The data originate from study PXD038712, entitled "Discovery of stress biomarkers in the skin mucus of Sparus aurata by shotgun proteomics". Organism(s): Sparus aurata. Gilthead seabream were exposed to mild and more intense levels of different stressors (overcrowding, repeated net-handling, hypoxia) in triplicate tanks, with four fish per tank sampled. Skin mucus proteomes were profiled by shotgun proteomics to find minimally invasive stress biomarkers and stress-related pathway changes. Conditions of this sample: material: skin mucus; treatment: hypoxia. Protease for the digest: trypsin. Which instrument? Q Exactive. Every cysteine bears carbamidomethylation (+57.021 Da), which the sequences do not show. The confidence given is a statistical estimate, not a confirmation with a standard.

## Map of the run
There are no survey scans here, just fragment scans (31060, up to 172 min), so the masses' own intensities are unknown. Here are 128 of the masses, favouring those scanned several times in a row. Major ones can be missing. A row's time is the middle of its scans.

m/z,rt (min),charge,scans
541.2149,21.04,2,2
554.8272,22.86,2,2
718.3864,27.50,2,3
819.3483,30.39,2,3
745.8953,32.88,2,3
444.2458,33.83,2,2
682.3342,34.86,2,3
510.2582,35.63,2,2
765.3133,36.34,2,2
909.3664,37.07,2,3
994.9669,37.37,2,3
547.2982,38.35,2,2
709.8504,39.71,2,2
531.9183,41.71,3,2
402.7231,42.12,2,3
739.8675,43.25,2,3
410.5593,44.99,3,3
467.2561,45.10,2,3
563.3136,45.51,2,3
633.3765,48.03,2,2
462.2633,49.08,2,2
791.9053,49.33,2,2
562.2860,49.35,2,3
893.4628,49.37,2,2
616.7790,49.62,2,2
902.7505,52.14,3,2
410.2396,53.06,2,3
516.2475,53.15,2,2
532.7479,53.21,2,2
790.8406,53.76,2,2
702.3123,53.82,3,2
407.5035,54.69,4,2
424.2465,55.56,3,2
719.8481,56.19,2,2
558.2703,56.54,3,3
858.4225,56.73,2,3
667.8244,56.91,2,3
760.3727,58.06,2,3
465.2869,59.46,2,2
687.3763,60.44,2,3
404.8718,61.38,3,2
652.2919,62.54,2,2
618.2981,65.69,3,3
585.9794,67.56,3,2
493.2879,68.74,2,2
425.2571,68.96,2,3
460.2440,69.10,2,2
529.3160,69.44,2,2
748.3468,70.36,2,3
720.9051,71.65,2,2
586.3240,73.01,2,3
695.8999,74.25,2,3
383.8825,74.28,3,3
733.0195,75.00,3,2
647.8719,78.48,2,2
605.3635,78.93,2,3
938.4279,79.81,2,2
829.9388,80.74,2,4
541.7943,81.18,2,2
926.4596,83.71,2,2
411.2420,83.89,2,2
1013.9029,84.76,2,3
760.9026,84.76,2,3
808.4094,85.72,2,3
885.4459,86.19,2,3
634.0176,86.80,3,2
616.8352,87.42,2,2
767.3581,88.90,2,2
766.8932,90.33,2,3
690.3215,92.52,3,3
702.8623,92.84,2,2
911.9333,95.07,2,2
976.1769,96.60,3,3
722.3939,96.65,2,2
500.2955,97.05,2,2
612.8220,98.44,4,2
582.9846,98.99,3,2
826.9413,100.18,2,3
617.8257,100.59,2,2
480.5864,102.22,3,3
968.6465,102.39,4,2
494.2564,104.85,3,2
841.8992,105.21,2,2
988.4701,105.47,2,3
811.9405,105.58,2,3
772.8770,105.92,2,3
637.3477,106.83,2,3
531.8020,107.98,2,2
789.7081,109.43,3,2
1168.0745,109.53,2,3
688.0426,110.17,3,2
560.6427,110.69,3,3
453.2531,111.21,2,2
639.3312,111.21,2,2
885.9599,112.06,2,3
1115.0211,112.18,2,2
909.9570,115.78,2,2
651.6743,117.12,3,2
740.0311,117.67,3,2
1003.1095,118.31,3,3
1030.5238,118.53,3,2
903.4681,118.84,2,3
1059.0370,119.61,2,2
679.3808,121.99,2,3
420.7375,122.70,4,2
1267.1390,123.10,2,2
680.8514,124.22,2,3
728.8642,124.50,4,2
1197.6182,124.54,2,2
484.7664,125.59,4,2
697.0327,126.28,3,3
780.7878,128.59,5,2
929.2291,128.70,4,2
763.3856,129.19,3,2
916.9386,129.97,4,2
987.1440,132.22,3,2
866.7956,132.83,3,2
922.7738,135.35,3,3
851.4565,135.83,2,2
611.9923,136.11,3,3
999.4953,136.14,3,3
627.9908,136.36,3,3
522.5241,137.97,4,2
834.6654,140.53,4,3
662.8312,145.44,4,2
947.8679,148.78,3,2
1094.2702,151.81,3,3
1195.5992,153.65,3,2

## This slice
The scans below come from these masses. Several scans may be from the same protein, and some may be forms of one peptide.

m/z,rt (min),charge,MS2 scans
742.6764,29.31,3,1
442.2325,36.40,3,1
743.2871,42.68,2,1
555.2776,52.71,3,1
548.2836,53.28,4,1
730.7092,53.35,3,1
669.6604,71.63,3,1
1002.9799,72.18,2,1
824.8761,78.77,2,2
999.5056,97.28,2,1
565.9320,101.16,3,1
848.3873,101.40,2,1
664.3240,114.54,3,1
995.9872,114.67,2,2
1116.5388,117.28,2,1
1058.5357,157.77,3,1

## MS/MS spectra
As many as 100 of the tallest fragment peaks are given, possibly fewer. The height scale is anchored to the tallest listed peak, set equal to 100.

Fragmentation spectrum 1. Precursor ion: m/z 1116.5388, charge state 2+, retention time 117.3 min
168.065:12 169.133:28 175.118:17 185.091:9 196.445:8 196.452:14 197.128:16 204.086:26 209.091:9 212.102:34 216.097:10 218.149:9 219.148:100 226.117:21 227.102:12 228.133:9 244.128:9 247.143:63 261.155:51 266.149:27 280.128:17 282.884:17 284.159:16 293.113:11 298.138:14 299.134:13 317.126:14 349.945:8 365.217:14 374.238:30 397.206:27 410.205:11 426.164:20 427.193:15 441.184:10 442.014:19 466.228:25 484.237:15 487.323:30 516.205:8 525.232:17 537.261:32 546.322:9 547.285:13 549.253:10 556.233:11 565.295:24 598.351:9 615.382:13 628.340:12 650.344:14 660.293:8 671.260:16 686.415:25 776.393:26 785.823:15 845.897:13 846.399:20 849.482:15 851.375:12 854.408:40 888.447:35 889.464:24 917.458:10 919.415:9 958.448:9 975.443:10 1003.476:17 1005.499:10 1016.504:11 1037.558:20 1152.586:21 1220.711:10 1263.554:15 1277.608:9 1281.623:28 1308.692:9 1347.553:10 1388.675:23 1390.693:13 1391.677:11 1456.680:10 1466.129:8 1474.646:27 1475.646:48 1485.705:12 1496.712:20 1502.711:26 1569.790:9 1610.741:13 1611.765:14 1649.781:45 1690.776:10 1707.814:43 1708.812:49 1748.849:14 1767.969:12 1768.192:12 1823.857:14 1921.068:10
Suggested sequence: (+42.01)-ASPVSVFNSNALDTHISSTSR, high
Fragment assignments: 175.118 = y1, 280.128 = b3-H2O, 298.138 = b3, 397.206 = b4, 466.228 = b5-H2O, 484.237 = b5, 537.261 = y5, 565.295 = b6-H2O, 650.344 = y6, 888.447 = y8, 1003.476 = y9, 1016.504 = y19++, 1388.675 = y13, 1502.711 = y14, 1649.781 = y15, 1748.849 = y16

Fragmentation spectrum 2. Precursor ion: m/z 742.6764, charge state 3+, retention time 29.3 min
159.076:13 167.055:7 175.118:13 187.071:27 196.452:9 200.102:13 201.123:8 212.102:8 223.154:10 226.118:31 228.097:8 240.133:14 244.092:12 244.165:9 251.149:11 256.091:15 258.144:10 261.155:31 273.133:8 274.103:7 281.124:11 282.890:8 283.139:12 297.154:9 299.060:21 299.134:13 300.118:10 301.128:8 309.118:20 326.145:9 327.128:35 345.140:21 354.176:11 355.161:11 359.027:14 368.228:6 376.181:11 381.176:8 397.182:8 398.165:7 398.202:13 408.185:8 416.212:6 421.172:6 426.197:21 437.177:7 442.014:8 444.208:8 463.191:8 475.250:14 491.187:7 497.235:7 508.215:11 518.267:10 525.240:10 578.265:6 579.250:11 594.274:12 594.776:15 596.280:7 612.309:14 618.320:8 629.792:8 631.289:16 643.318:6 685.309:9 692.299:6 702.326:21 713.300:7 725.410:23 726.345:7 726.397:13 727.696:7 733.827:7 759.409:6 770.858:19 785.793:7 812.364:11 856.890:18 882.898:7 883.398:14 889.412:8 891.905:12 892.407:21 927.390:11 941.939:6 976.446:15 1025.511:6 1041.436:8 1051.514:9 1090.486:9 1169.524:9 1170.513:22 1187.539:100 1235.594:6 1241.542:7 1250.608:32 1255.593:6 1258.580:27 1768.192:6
Suggested sequence: ADGTVAGNGPQAPNSYNHVDNK, very high
Fragment assignments: 159.076 = a2, 187.071 = b2, 200.102 = int QA, 201.123 = int TV, 212.102 = int PN, 226.118 = int PQ, 240.133 = int GTV-H2O, 244.092 = b3, 256.091 = int DGT-H2O, 258.144 = int GTV, 261.155 = y2, 274.103 = int DGT, 281.124 = int PNS-H2O, 283.139 = int GPQ, 297.154 = int PQA, 299.134 = int PNS, 326.145 = int GNGP, 327.128 = b4-H2O, 345.140 = b4, 354.176 = int GPQA, 376.181 = y3, 397.182 = int NGPQ, 416.212 = a5, 426.197 = b5-H2O, 444.208 = b5, 475.250 = y4, 497.235 = b6-H2O, 594.274 = y10++, 594.776 = y10++ 13C, 612.309 = y5, 629.792 = y11++, 685.309 = y12-NH3++, 713.300 = int PNSYNH, 726.345 = y6, 733.827 = y13-NH3++, 770.858 = y14++, 882.898 = y17-H2O++, 883.398 = y17-NH3++, 889.412 = y7, 891.905 = y17++, 892.407 = y17++ 13C, 976.446 = y8, 1090.486 = y9, 1169.524 = y10-H2O, 1170.513 = y10-NH3, 1187.539 = y10, 1241.542 = y11-NH3, 1258.580 = y11

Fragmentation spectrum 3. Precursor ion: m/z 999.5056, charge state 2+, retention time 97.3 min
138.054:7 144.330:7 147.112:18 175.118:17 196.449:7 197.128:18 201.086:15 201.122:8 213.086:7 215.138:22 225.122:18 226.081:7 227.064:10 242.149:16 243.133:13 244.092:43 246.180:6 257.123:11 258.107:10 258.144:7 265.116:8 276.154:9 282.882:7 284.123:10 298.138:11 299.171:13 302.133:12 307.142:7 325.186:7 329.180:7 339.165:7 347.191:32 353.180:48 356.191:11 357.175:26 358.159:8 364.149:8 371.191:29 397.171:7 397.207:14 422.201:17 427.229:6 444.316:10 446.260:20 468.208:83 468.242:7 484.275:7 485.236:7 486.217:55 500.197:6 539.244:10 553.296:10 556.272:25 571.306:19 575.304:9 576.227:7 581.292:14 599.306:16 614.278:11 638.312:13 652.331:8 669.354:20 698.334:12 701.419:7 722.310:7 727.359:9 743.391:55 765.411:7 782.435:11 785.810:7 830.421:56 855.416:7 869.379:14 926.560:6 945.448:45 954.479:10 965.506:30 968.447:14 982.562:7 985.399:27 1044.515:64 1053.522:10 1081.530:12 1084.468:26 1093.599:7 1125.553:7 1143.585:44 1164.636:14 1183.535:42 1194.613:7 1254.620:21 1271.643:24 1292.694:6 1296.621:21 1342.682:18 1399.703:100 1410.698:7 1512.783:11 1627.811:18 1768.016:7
Suggested sequence: ELQDIGAQVVDSPAEVAEK, very high
Fragment assignments: 147.112 = y1, 201.086 = int AE, 215.138 = a2, 225.122 = b2-H2O, 242.149 = int LQ, 243.133 = b2, 244.092 = int QD, 257.123 = int GAQ, 258.144 = y2-H2O, 276.154 = y2, 284.123 = int VDS-H2O, 298.138 = int PAE, 299.171 = int AQV, 302.133 = int VDS, 329.180 = y3-H2O, 347.191 = y3, 353.180 = b3-H2O, 356.191 = int GAQV, 357.175 = int LQD, 371.191 = b3, 397.207 = int PAEV, 446.260 = y4, 468.208 = b4-H2O, 468.242 = int PAEVA, 486.217 = b4, 571.306 = a5, 575.304 = y5, 581.292 = b5-H2O, 599.306 = b5, 638.312 = b6-H2O, 727.359 = b7, 743.391 = y7, 830.421 = y8, 855.416 = b8, 945.448 = y9, 954.479 = b9, 1044.515 = y10, 1143.585 = y11, 1254.620 = y12-NH3, 1271.643 = y12, 1342.682 = y13, 1399.703 = y14, 1512.783 = y15, 1627.811 = y16

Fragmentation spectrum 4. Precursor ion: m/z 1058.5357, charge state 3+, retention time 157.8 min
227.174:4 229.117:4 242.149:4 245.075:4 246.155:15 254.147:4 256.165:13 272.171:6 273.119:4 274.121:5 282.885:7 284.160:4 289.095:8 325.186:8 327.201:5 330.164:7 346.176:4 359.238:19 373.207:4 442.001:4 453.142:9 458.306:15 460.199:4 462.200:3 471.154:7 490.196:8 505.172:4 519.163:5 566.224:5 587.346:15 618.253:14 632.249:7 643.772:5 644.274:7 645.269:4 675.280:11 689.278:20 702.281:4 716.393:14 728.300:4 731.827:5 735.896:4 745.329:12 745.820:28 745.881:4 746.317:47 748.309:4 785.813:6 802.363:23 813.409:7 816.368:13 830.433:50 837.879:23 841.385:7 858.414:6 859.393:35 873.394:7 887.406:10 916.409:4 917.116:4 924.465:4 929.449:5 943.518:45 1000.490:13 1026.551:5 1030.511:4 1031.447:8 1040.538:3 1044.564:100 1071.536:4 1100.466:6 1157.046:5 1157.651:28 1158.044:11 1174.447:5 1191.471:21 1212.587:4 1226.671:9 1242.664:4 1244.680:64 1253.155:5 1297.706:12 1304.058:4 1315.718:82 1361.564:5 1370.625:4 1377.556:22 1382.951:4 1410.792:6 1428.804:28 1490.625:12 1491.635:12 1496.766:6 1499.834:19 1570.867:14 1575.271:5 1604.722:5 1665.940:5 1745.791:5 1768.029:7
Suggested sequence: TDICQGALGDCWLLAAIASLTLNEEVLAR, very high
Fragment assignments: 227.174 = int LL, 229.117 = int DI, 242.149 = int GAL, 246.155 = y2, 256.165 = int LAA, 274.121 = int IC, 289.095 = int CQ, 327.201 = int AAIA, 330.164 = b3, 359.238 = y3, 373.207 = int ASLT, 458.306 = y4, 460.199 = int CWL, 462.200 = a4, 490.196 = b4, 519.163 = int GDCW, 587.346 = y5, 618.253 = b5, 675.280 = b6, 716.393 = y6, 728.300 = b7-H2O, 746.317 = b7, 813.409 = y7-NH3, 830.433 = y7, 841.385 = b8-H2O, 859.393 = b8, 916.409 = b9, 943.518 = y8, 1026.551 = y9-H2O, 1031.447 = b10, 1044.564 = y9, 1157.651 = y10, 1174.447 = b11-NH3, 1191.471 = b11, 1226.671 = y11-H2O, 1244.680 = y11, 1297.706 = y12-H2O, 1315.718 = y12, 1377.556 = b12, 1410.792 = y13-H2O, 1428.804 = y13, 1490.625 = b13, 1491.635 = b13 13C, 1499.834 = y14, 1570.867 = y15, 1665.940 = y16-H2O, 1745.791 = b16

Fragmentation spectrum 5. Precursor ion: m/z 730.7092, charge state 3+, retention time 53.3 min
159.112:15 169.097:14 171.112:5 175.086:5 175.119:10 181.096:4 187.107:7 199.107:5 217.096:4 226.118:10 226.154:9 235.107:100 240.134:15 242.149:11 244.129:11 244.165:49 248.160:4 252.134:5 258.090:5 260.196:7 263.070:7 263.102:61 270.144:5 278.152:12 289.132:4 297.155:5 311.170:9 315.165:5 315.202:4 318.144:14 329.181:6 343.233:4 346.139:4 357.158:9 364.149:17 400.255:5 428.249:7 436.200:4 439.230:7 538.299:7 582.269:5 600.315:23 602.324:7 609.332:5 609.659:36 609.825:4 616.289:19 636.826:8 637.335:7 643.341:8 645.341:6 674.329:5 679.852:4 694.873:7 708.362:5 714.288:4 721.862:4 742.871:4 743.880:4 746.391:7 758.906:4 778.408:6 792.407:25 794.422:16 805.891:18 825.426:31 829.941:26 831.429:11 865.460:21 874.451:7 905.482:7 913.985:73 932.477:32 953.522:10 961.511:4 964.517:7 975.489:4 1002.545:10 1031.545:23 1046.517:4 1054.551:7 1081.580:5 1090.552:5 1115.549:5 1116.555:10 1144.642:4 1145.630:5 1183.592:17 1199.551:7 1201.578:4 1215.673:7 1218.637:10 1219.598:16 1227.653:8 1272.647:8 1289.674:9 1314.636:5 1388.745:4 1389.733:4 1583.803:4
Suggested sequence: DFTPAAAQVAHQKPQPCVPK, very high
Fragment assignments: 169.097 = int PA, 171.112 = int VA, 181.096 = int TP-H2O, 199.107 = int TP, 226.118 = int PQ, 226.154 = y2-H2O, 235.107 = a2, 240.134 = int PAA, 244.165 = y2, 252.134 = y4++, 258.090 = int PC, 263.102 = b2, 270.144 = int TPA, 311.170 = int PAAA, 343.233 = y3, 346.139 = b3-H2O, 357.158 = int PCV, 364.149 = b3, 439.230 = int PAAAQ, 538.299 = int PAAAQV, 582.269 = int PQPCV, 600.315 = y5, 609.659 = y17+++, 609.825 = y10++, 636.826 = y11-NH3++, 643.341 = y18+++, 645.341 = y11++, 694.873 = y12++, 758.906 = y13++, 794.422 = y14++, 825.426 = y7, 829.941 = y15++, 865.460 = y16++, 913.985 = y17++, 953.522 = y8, 964.517 = y18++, 1081.580 = y9, 1218.637 = y10, 1272.647 = y11-NH3, 1289.674 = y11, 1388.745 = y12

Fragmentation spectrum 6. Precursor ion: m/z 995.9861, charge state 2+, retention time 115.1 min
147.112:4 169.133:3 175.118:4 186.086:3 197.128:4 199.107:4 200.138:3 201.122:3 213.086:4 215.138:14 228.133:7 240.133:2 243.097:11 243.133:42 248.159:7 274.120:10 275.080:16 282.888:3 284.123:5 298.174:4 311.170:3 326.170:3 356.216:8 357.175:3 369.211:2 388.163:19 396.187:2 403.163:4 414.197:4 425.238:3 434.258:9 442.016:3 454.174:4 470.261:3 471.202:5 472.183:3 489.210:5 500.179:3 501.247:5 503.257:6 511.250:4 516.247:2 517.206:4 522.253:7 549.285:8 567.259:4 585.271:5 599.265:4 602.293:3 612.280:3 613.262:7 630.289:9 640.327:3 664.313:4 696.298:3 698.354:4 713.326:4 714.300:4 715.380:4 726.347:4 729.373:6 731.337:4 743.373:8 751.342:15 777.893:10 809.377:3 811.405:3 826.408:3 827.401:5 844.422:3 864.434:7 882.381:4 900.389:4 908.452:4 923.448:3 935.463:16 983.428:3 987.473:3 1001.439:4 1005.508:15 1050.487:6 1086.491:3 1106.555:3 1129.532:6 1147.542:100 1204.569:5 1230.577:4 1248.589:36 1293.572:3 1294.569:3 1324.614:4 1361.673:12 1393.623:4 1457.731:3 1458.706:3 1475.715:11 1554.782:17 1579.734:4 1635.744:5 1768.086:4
Suggested sequence: LEICNLTPDALSDDSVTK, very high
Fragment assignments: 147.112 = y1, 199.107 = int TP, 200.138 = int NL-CO, 201.122 = int LS, 213.086 = int PD, 215.138 = a2, 228.133 = int NL, 243.133 = b2, 248.159 = y2, 274.120 = int IC, 275.080 = int CN, 284.123 = int PDA, 356.216 = b3, 388.163 = int ICN, 403.163 = int EIC, 434.258 = y4, 489.210 = int CNLT, 501.247 = int ICNL, 516.247 = b4, 517.206 = int EICN, 549.285 = y5, 599.265 = int PDALSD, 602.293 = a5, 612.280 = b5-H2O, 613.262 = b5-NH3, 630.289 = b5, 664.313 = y6, 715.380 = a6, 726.347 = b6-NH3, 743.373 = b6, 751.342 = y7, 809.377 = y15-H2O++, 826.408 = b7-H2O, 844.422 = b7, 864.434 = y8, 935.463 = y9, 987.473 = prec-NH3++, 1050.487 = y10, 1129.532 = y11-H2O, 1147.542 = y11, 1230.577 = y12-H2O, 1248.589 = y12, 1361.673 = y13, 1475.715 = y14, 1635.744 = y15

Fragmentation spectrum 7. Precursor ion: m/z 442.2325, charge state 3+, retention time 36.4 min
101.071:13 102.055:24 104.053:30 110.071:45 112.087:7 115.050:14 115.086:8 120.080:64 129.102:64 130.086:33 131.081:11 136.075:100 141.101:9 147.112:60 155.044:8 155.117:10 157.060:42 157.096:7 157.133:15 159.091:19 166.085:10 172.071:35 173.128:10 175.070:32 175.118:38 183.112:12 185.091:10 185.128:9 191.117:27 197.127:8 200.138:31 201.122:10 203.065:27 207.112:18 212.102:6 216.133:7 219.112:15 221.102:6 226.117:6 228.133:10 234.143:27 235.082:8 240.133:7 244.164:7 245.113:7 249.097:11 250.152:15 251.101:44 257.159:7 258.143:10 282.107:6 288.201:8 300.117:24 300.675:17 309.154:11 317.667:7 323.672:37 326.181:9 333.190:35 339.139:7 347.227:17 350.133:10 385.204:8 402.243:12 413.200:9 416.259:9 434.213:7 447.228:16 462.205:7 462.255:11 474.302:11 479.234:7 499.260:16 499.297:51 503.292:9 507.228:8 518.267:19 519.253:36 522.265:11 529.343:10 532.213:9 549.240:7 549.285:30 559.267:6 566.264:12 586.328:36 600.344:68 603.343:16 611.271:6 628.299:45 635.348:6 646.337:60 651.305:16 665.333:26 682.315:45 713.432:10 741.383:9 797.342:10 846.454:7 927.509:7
Suggested sequence: NLNHSLPSDLSK, very high
Fragment assignments: 110.071 = immonium H, 129.102 = y1-H2O, 130.086 = y1-NH3, 147.112 = y1, 200.138 = a2, 216.133 = y2-H2O, 228.133 = b2, 234.143 = y2, 282.107 = int PSD-H2O, 300.117 = int PSD, 323.672 = y6++, 339.139 = int NHS, 347.227 = y3, 385.204 = int SLPS, 413.200 = int LPSD, 462.205 = b4-NH3, 462.255 = y4, 479.234 = b4, 549.240 = b5-NH3, 549.285 = y5, 566.264 = b5, 646.337 = y6, 846.454 = y8

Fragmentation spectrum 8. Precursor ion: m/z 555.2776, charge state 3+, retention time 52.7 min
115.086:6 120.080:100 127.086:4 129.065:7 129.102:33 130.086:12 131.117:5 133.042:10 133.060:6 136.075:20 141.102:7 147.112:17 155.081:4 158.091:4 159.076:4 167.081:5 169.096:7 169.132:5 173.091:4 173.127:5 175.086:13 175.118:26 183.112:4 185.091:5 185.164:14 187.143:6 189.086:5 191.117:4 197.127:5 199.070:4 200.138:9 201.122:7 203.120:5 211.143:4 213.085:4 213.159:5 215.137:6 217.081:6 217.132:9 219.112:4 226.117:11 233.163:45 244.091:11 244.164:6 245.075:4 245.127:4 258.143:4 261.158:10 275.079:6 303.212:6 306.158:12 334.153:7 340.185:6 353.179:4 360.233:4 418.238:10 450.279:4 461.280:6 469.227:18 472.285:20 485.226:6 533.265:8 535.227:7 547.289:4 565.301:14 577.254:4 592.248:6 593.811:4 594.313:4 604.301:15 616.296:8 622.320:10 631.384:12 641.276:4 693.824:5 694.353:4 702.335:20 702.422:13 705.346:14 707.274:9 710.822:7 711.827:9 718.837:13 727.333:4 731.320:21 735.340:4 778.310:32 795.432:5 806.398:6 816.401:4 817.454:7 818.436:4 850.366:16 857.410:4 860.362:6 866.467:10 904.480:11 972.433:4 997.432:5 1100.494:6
Suggested sequence: FLCGGPQSDAGLTGRK, very high
Fragment assignments: 120.080 = immonium F, 129.102 = y1-H2O, 130.086 = y1-NH3, 133.042 = immonium C(cam), 147.112 = y1, 233.163 = a2, 244.091 = int DAG, 261.158 = b2, 275.079 = int CGG, 303.212 = y2, 360.233 = y3, 461.280 = y4, 535.227 = b5, 565.301 = y11++, 593.811 = y12++, 594.313 = y12++ 13C, 622.320 = y13++, 631.384 = y6, 693.824 = y14-NH3++, 702.335 = y14++, 702.422 = y7, 817.454 = y8, 904.480 = y9

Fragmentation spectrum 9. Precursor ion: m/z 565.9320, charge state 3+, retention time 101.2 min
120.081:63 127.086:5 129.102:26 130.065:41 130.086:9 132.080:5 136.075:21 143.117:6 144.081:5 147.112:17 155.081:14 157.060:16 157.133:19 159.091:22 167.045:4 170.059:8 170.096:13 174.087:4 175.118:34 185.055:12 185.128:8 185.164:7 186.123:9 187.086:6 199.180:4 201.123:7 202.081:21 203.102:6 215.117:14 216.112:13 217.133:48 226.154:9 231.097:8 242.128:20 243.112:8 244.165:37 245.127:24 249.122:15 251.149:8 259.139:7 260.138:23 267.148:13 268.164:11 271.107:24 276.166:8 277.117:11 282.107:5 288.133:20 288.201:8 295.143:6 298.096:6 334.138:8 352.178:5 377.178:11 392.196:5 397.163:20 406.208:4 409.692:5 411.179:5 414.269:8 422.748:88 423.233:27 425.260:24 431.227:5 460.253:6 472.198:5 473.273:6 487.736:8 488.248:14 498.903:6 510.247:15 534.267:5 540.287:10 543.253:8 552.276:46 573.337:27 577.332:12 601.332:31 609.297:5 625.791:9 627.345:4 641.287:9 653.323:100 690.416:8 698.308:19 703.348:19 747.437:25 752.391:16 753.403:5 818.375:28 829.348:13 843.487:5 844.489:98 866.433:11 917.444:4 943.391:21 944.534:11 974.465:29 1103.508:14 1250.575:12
Suggested sequence: SNPFFEGVDYDHIR, very high
Fragment assignments: 120.081 = immonium F, 136.075 = immonium Y, 174.087 = a2, 175.118 = y1, 185.055 = b2-NH3, 202.081 = b2, 282.107 = b3-NH3, 288.201 = y2, 334.138 = int FEG, 352.178 = y5++, 392.196 = int PFF, 409.692 = y6++, 425.260 = y3, 487.736 = y8++, 498.903 = y12+++, 540.287 = y4, 543.253 = y9-H2O++, 625.791 = y10++, 703.348 = y5, 818.375 = y6, 917.444 = y7, 974.465 = y8, 1103.508 = y9, 1250.575 = y10
Further peaks fit a co-eluting peptide: VCHLMGMNVTEFTR (3+), giving 276.166 = y2, 397.163 = b3, 423.233 = y3, 510.247 = b4, 552.276 = y4, 641.287 = b5, 653.323 = y5, 698.308 = b6, 752.391 = y6, 829.348 = b7, 866.433 = y7, 943.391 = b8

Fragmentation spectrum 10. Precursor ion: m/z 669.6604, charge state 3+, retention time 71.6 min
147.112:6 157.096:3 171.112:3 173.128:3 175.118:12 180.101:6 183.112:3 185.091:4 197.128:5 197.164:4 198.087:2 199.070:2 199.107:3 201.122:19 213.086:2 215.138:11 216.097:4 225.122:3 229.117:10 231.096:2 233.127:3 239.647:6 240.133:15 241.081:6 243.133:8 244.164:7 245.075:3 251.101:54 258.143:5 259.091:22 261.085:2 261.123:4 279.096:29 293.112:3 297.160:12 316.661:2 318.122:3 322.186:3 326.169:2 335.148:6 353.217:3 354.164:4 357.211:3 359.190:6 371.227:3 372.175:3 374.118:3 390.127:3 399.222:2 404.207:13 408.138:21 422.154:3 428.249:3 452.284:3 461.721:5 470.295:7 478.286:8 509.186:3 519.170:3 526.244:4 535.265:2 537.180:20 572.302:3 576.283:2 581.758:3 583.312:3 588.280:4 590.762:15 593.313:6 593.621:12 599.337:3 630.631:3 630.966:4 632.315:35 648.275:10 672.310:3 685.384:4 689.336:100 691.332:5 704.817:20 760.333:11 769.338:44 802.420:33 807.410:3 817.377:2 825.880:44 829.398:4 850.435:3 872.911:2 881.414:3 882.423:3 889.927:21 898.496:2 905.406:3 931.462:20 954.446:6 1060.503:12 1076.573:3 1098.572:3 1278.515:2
Suggested sequence: VEKIEIDEEDVDDRFR, very high
Fragment assignments: 175.118 = y1, 201.122 = a2, 229.117 = b2, 239.647 = y3++, 297.160 = y4++, 322.186 = y2, 353.217 = int EKI-H2O, 357.211 = b3, 371.227 = int EKI, 374.118 = int DEE, 404.207 = y6++, 452.284 = b4-H2O, 461.721 = y7++, 470.295 = b4, 478.286 = y3, 526.244 = y8++, 576.283 = y4-NH3, 581.758 = y9-H2O++, 590.762 = y9++, 593.313 = y4, 593.621 = y14+++, 599.337 = b5, 648.275 = y10++, 704.817 = y11++, 760.333 = y12-H2O++, 769.338 = y12++, 807.410 = y6, 825.880 = y13++, 881.414 = y14-NH3++, 889.927 = y14++, 905.406 = y7-NH3, 954.446 = y15++, 1278.515 = y10-NH3

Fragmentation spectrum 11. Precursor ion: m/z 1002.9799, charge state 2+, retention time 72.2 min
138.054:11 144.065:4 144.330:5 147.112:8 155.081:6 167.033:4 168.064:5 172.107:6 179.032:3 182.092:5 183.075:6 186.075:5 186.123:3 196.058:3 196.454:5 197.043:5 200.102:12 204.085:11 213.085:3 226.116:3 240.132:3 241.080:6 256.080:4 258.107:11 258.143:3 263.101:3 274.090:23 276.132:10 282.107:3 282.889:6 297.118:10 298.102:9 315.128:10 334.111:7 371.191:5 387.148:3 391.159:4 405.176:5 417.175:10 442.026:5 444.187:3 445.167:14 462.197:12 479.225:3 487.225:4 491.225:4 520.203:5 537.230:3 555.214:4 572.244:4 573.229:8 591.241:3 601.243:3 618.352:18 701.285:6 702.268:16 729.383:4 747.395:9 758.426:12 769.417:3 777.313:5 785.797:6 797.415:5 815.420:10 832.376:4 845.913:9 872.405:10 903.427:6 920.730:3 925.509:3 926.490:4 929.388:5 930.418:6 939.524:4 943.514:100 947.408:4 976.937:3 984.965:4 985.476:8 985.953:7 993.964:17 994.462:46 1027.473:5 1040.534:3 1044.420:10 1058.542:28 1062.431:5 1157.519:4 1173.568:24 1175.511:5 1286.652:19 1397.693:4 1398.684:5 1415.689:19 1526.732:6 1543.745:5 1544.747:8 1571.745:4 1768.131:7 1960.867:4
Suggested sequence: QADFQELDDPVESRVEK, very high
Fragment assignments: 147.112 = y1, 172.107 = a2, 182.092 = b2-H2O, 183.075 = b2-NH3, 200.102 = b2, 213.085 = int DP, 258.107 = int QE, 258.143 = y2-H2O, 263.101 = int DF, 276.132 = int FQ, 297.118 = b3-H2O, 298.102 = b3-NH3, 315.128 = b3, 371.191 = int QEL, 391.159 = int DFQ, 405.176 = int FQE, 444.187 = b4-H2O, 445.167 = b4-NH3, 462.197 = b4, 520.203 = int DFQE, 572.244 = b5-H2O, 573.229 = b5-NH3, 618.352 = y5, 701.285 = b6-H2O, 702.268 = b6-NH3, 729.383 = y6-H2O, 747.395 = y6, 832.376 = b7, 845.913 = y14++, 903.427 = y15++, 925.509 = y8-H2O, 926.490 = y8-NH3, 929.388 = b8-H2O, 943.514 = y8, 947.408 = b8, 993.964 = prec-H2O++, 994.462 = prec-NH3++, 1040.534 = y9-H2O, 1044.420 = b9-H2O, 1058.542 = y9, 1062.431 = b9, 1173.568 = y10, 1286.652 = y11, 1397.693 = y12-H2O, 1415.689 = y12, 1526.732 = y13-NH3, 1543.745 = y13, 1544.747 = y13 13C

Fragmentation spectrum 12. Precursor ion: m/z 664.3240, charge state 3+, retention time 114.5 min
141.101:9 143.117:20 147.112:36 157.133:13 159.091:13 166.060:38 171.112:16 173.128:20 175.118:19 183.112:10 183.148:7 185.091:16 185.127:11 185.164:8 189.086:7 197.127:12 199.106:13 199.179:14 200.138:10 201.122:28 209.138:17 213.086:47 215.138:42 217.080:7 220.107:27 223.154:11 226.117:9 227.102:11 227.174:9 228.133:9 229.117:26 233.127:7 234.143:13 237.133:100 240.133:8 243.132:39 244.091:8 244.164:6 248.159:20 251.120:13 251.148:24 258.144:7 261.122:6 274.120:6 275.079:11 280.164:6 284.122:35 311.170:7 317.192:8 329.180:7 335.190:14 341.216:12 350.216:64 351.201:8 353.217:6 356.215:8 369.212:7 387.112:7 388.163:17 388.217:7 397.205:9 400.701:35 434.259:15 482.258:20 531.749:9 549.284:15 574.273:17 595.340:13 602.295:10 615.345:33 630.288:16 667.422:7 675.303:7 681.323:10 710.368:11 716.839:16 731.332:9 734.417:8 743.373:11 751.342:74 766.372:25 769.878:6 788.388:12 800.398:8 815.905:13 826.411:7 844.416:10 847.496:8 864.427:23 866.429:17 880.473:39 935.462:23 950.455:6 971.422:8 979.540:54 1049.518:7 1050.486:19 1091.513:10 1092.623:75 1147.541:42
Same neutral mass as scan 6, in a different charge state. Shared peaks include that scan's y2, y4, y5, y7, y8, y9, y10 and y11.
Suggested sequence: LEICNLTPDALSDDSVTK, very high
Fragment assignments: 147.112 = y1, 215.138 = a2, 243.132 = b2, 248.159 = y2, 284.122 = int PDA, 311.170 = int NLT-H2O, 329.180 = int NLT, 356.215 = b3, 388.163 = int ICN, 397.205 = int PDAL, 434.259 = y4, 549.284 = y5, 574.273 = y11++, 602.295 = a5, 630.288 = b5, 743.373 = b6, 751.342 = y7, 826.411 = b7-H2O, 844.416 = b7, 864.427 = y8, 935.462 = y9, 1050.486 = y10, 1147.541 = y11

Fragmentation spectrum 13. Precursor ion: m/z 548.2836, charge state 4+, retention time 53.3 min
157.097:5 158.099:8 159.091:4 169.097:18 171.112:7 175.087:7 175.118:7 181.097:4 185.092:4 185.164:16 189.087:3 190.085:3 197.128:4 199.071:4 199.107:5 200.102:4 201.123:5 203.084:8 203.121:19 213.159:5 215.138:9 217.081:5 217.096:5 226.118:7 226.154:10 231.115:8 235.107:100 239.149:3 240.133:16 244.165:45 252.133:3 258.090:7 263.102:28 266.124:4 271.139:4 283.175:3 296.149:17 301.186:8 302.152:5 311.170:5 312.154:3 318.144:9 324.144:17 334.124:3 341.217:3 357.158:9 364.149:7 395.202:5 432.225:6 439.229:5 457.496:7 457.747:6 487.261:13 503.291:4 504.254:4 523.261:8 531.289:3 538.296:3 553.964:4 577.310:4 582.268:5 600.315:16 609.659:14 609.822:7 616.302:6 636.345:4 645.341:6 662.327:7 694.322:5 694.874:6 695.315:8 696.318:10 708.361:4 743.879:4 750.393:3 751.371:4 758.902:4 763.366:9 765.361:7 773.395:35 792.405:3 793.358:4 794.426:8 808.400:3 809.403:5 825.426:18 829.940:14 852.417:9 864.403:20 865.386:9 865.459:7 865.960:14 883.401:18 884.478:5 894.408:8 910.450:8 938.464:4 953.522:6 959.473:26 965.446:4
The same neutral mass as scan 5, at another charge and at about the same time. Shared peaks include scan 5's y10++, y11++, y12++, y13++, y14++, y15++, y16++ and y17+++.
Suggested sequence: DFTPAAAQVAHQKPQPCVPK, very high
Fragment assignments: 226.154 = y2-H2O, 235.107 = a2, 240.133 = int PAA, 244.165 = y2, 252.133 = y4++, 263.102 = b2, 271.139 = int AAQ, 311.170 = int PAAA, 357.158 = int PCV, 364.149 = b3, 439.229 = int PAAAQ, 457.496 = y17++++, 457.747 = y17++++ 13C, 538.296 = int PAAAQV, 577.310 = y16+++, 582.268 = int PQPCV, 600.315 = y5, 609.659 = y17+++, 609.822 = y10++, 645.341 = y11++, 694.874 = y12++, 750.393 = y13-NH3++, 758.902 = y13++, 794.426 = y14++, 808.400 = y7-NH3, 825.426 = y7, 829.940 = y15++, 865.459 = y16++, 953.522 = y8

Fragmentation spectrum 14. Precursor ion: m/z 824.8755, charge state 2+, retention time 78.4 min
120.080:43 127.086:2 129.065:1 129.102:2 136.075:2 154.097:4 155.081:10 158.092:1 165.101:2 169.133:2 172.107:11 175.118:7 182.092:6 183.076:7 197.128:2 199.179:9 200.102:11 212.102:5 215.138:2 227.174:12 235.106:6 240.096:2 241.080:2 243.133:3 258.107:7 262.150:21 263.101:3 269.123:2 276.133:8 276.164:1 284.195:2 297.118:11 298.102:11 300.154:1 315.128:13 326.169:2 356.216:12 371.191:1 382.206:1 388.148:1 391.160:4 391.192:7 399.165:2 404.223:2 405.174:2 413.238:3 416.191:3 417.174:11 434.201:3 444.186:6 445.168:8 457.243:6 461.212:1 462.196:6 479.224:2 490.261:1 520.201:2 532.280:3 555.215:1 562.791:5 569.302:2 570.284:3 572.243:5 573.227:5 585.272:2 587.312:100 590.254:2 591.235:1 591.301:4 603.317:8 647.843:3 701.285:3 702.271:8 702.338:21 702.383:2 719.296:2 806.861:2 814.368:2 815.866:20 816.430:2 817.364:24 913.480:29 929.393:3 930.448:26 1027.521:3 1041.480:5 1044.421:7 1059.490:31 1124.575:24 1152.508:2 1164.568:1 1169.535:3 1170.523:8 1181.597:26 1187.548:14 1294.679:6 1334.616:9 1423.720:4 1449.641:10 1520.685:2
Against scan 11, the neutral mass is about 356.21 Da lighter. Shared peaks include scan 11's b2, b3 and b4. Moved by the same mass: scan 11's y5 to 262.150 (y2 here), y6 to 391.192 (y3 here), y8 to 587.312 (y5 here), y9 to 702.338 (y6 here), y10 to 817.364 (y7 here).
Suggested sequence: QADFQELDDPVESR, very high
Fragment assignments: 120.080 = immonium F, 158.092 = y1-NH3, 169.133 = int PV-CO, 172.107 = a2, 175.118 = y1, 182.092 = b2-H2O, 183.076 = b2-NH3, 197.128 = int PV, 200.102 = b2, 215.138 = int EL-CO, 235.106 = int DF-CO, 240.096 = int QE-H2O, 243.133 = int EL, 258.107 = int QE, 262.150 = y2, 263.101 = int DF, 276.133 = int FQ, 297.118 = b3-H2O, 298.102 = b3-NH3, 315.128 = b3, 326.169 = int PVE, 371.191 = int QEL, 391.160 = int DFQ, 391.192 = y3, 405.174 = int FQE, 434.201 = a4, 444.186 = b4-H2O, 445.168 = b4-NH3, 462.196 = b4, 490.261 = y4, 520.201 = int DFQE, 569.302 = y5-H2O, 570.284 = y5-NH3, 572.243 = b5-H2O, 573.227 = b5-NH3, 585.272 = y10-H2O++, 587.312 = y5, 590.254 = b5, 701.285 = b6-H2O, 702.271 = b6-NH3, 702.338 = y6, 719.296 = b6, 814.368 = b7-H2O, 815.866 = prec-H2O++, 817.364 = y7, 929.393 = b8-H2O, 930.448 = y8, 1041.480 = y9-H2O, 1044.421 = b9-H2O, 1059.490 = y9, 1169.535 = y10-H2O, 1170.523 = y10-NH3, 1187.548 = y10, 1334.616 = y11, 1449.641 = y12, 1520.685 = y13
Further peaks fit a co-eluting peptide: LLELGPNPNVAQQTR (2+), giving 227.174 = b2, 276.164 = y2, 356.216 = b3, 404.223 = y3, 532.280 = y4, 603.317 = y5, 702.383 = y6, 816.430 = y7, 913.480 = y8, 1027.521 = y9, 1124.575 = y10, 1181.597 = y11, 1294.679 = y12, 1423.720 = y13

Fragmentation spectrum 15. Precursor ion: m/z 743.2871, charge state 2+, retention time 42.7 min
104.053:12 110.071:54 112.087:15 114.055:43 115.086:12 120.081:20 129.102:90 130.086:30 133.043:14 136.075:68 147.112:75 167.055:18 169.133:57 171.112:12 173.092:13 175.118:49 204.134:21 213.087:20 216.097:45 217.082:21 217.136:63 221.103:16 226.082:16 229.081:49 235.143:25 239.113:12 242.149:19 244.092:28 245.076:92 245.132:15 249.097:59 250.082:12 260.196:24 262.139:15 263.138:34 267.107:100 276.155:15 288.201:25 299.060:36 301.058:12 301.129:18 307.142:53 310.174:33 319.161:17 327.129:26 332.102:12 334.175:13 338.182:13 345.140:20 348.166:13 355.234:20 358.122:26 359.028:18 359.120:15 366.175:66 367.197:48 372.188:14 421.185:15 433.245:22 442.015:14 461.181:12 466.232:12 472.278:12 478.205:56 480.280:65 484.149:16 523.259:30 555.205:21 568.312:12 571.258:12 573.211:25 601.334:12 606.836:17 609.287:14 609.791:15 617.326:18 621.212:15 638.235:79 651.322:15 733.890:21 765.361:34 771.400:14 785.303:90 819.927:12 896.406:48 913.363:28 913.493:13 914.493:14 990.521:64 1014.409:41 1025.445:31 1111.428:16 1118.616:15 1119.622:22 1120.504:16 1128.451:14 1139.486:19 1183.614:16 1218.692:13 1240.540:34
Suggested sequence: (+42.01)-ADENTQFCGNCK, very high
Fragment assignments: 114.055 = b1, 120.081 = immonium F, 129.102 = y1-H2O, 130.086 = y1-NH3, 133.043 = immonium C(cam), 147.112 = y1, 229.081 = b2, 307.142 = y2, 327.129 = int ENT-H2O, 332.102 = int CGN, 345.140 = int ENT, 358.122 = b3, 359.120 = int DEN, 421.185 = y3, 461.181 = y4-NH3, 478.205 = y4, 555.205 = b5-H2O, 573.211 = b5, 621.212 = y5-NH3, 638.235 = y5, 785.303 = y6, 913.363 = y7, 1014.409 = y8, 1111.428 = y9-NH3, 1128.451 = y9

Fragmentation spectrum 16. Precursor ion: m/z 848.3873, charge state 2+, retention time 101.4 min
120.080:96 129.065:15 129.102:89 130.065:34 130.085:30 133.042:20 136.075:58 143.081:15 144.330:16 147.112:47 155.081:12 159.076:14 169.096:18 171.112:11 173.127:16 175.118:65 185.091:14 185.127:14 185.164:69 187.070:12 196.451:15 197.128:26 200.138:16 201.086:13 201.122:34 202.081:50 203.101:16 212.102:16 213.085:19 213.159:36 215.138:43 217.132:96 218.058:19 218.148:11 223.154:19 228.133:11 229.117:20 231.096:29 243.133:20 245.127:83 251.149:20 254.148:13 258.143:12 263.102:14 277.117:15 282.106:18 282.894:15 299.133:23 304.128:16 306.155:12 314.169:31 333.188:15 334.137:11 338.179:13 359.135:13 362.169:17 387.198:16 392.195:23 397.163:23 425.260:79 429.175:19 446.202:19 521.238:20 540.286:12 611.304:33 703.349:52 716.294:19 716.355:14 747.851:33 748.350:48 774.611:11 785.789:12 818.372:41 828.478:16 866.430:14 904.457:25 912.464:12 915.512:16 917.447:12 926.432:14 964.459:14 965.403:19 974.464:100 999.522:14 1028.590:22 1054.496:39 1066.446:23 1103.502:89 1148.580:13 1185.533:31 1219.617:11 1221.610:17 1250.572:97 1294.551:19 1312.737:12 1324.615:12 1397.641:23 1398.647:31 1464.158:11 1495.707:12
The same neutral mass as scan 9, in a different charge state and at about the same time. Recurring here: that scan's y3, y4, y5, y6, y7, y8, y9 and y10.
Suggested sequence: SNPFFEGVDYDHIR, high
Fragment assignments: 120.080 = immonium F, 136.075 = immonium Y, 175.118 = y1, 202.081 = b2, 282.106 = b3-NH3, 299.133 = b3, 334.137 = int FEG, 392.195 = int PFF, 425.260 = y3, 429.175 = b4-NH3, 446.202 = b4, 521.238 = int PFFE, 540.286 = y4, 703.349 = y5, 747.851 = y12++, 748.350 = y12++ 13C, 818.372 = y6, 917.447 = y7, 974.464 = y8, 1103.502 = y9, 1250.572 = y10, 1397.641 = y11, 1398.647 = y11 13C
Further peaks fit a co-eluting peptide: LEAAGQVISPDSLVVAK (2+), giving 147.112 = y1, 218.148 = y2, 243.133 = b2, 314.169 = b3, 828.478 = y8, 915.512 = y9, 1028.590 = y10, 1312.737 = y13

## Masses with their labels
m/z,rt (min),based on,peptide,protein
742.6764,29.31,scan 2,ADGTVAGNGPQAPNSYNHVDNK,SEC24A
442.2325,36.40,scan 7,NLNHSLPSDLSK,STK38
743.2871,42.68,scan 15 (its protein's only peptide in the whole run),(+42.01)-ADENTQFCGNCK,trafd1 (rests on one peptide)
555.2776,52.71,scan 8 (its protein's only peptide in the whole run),FLCGGPQSDAGLTGRK,mat2al (rests on one peptide)
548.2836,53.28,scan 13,DFTPAAAQVAHQKPQPCVPK,DAP
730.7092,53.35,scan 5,DFTPAAAQVAHQKPQPCVPK,DAP
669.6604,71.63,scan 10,VEKIEIDEEDVDDRFR,CAPN2
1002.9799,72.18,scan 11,QADFQELDDPVESRVEK,CAPN2
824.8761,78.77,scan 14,QADFQELDDPVESR,CAPN2
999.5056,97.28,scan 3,ELQDIGAQVVDSPAEVAEK,hibadha
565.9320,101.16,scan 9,SNPFFEGVDYDHIR,STK38
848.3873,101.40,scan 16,SNPFFEGVDYDHIR,STK38
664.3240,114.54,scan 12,LEICNLTPDALSDDSVTK,CAPN2
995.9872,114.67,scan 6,LEICNLTPDALSDDSVTK,CAPN2
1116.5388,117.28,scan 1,(+42.01)-ASPVSVFNSNALDTHISSTSR,MTM1
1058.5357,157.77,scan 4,TDICQGALGDCWLLAAIASLTLNEEVLAR,CAPN2

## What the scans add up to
- Scans 4, 6, 10, 11, 12 and 14: 5 peptides of Calpain-2 catalytic subunit (CAPN2, A0A671TE09). These scans cover residues 95-123, 339-356 and 503-532 of its 691 residues.
- Scans 7, 9 and 16: 2 peptides of non-specific serine/threonine protein kinase (STK38, A0A671VT25). These scans cover residues 248-259 and 381-394 of its 470 residues.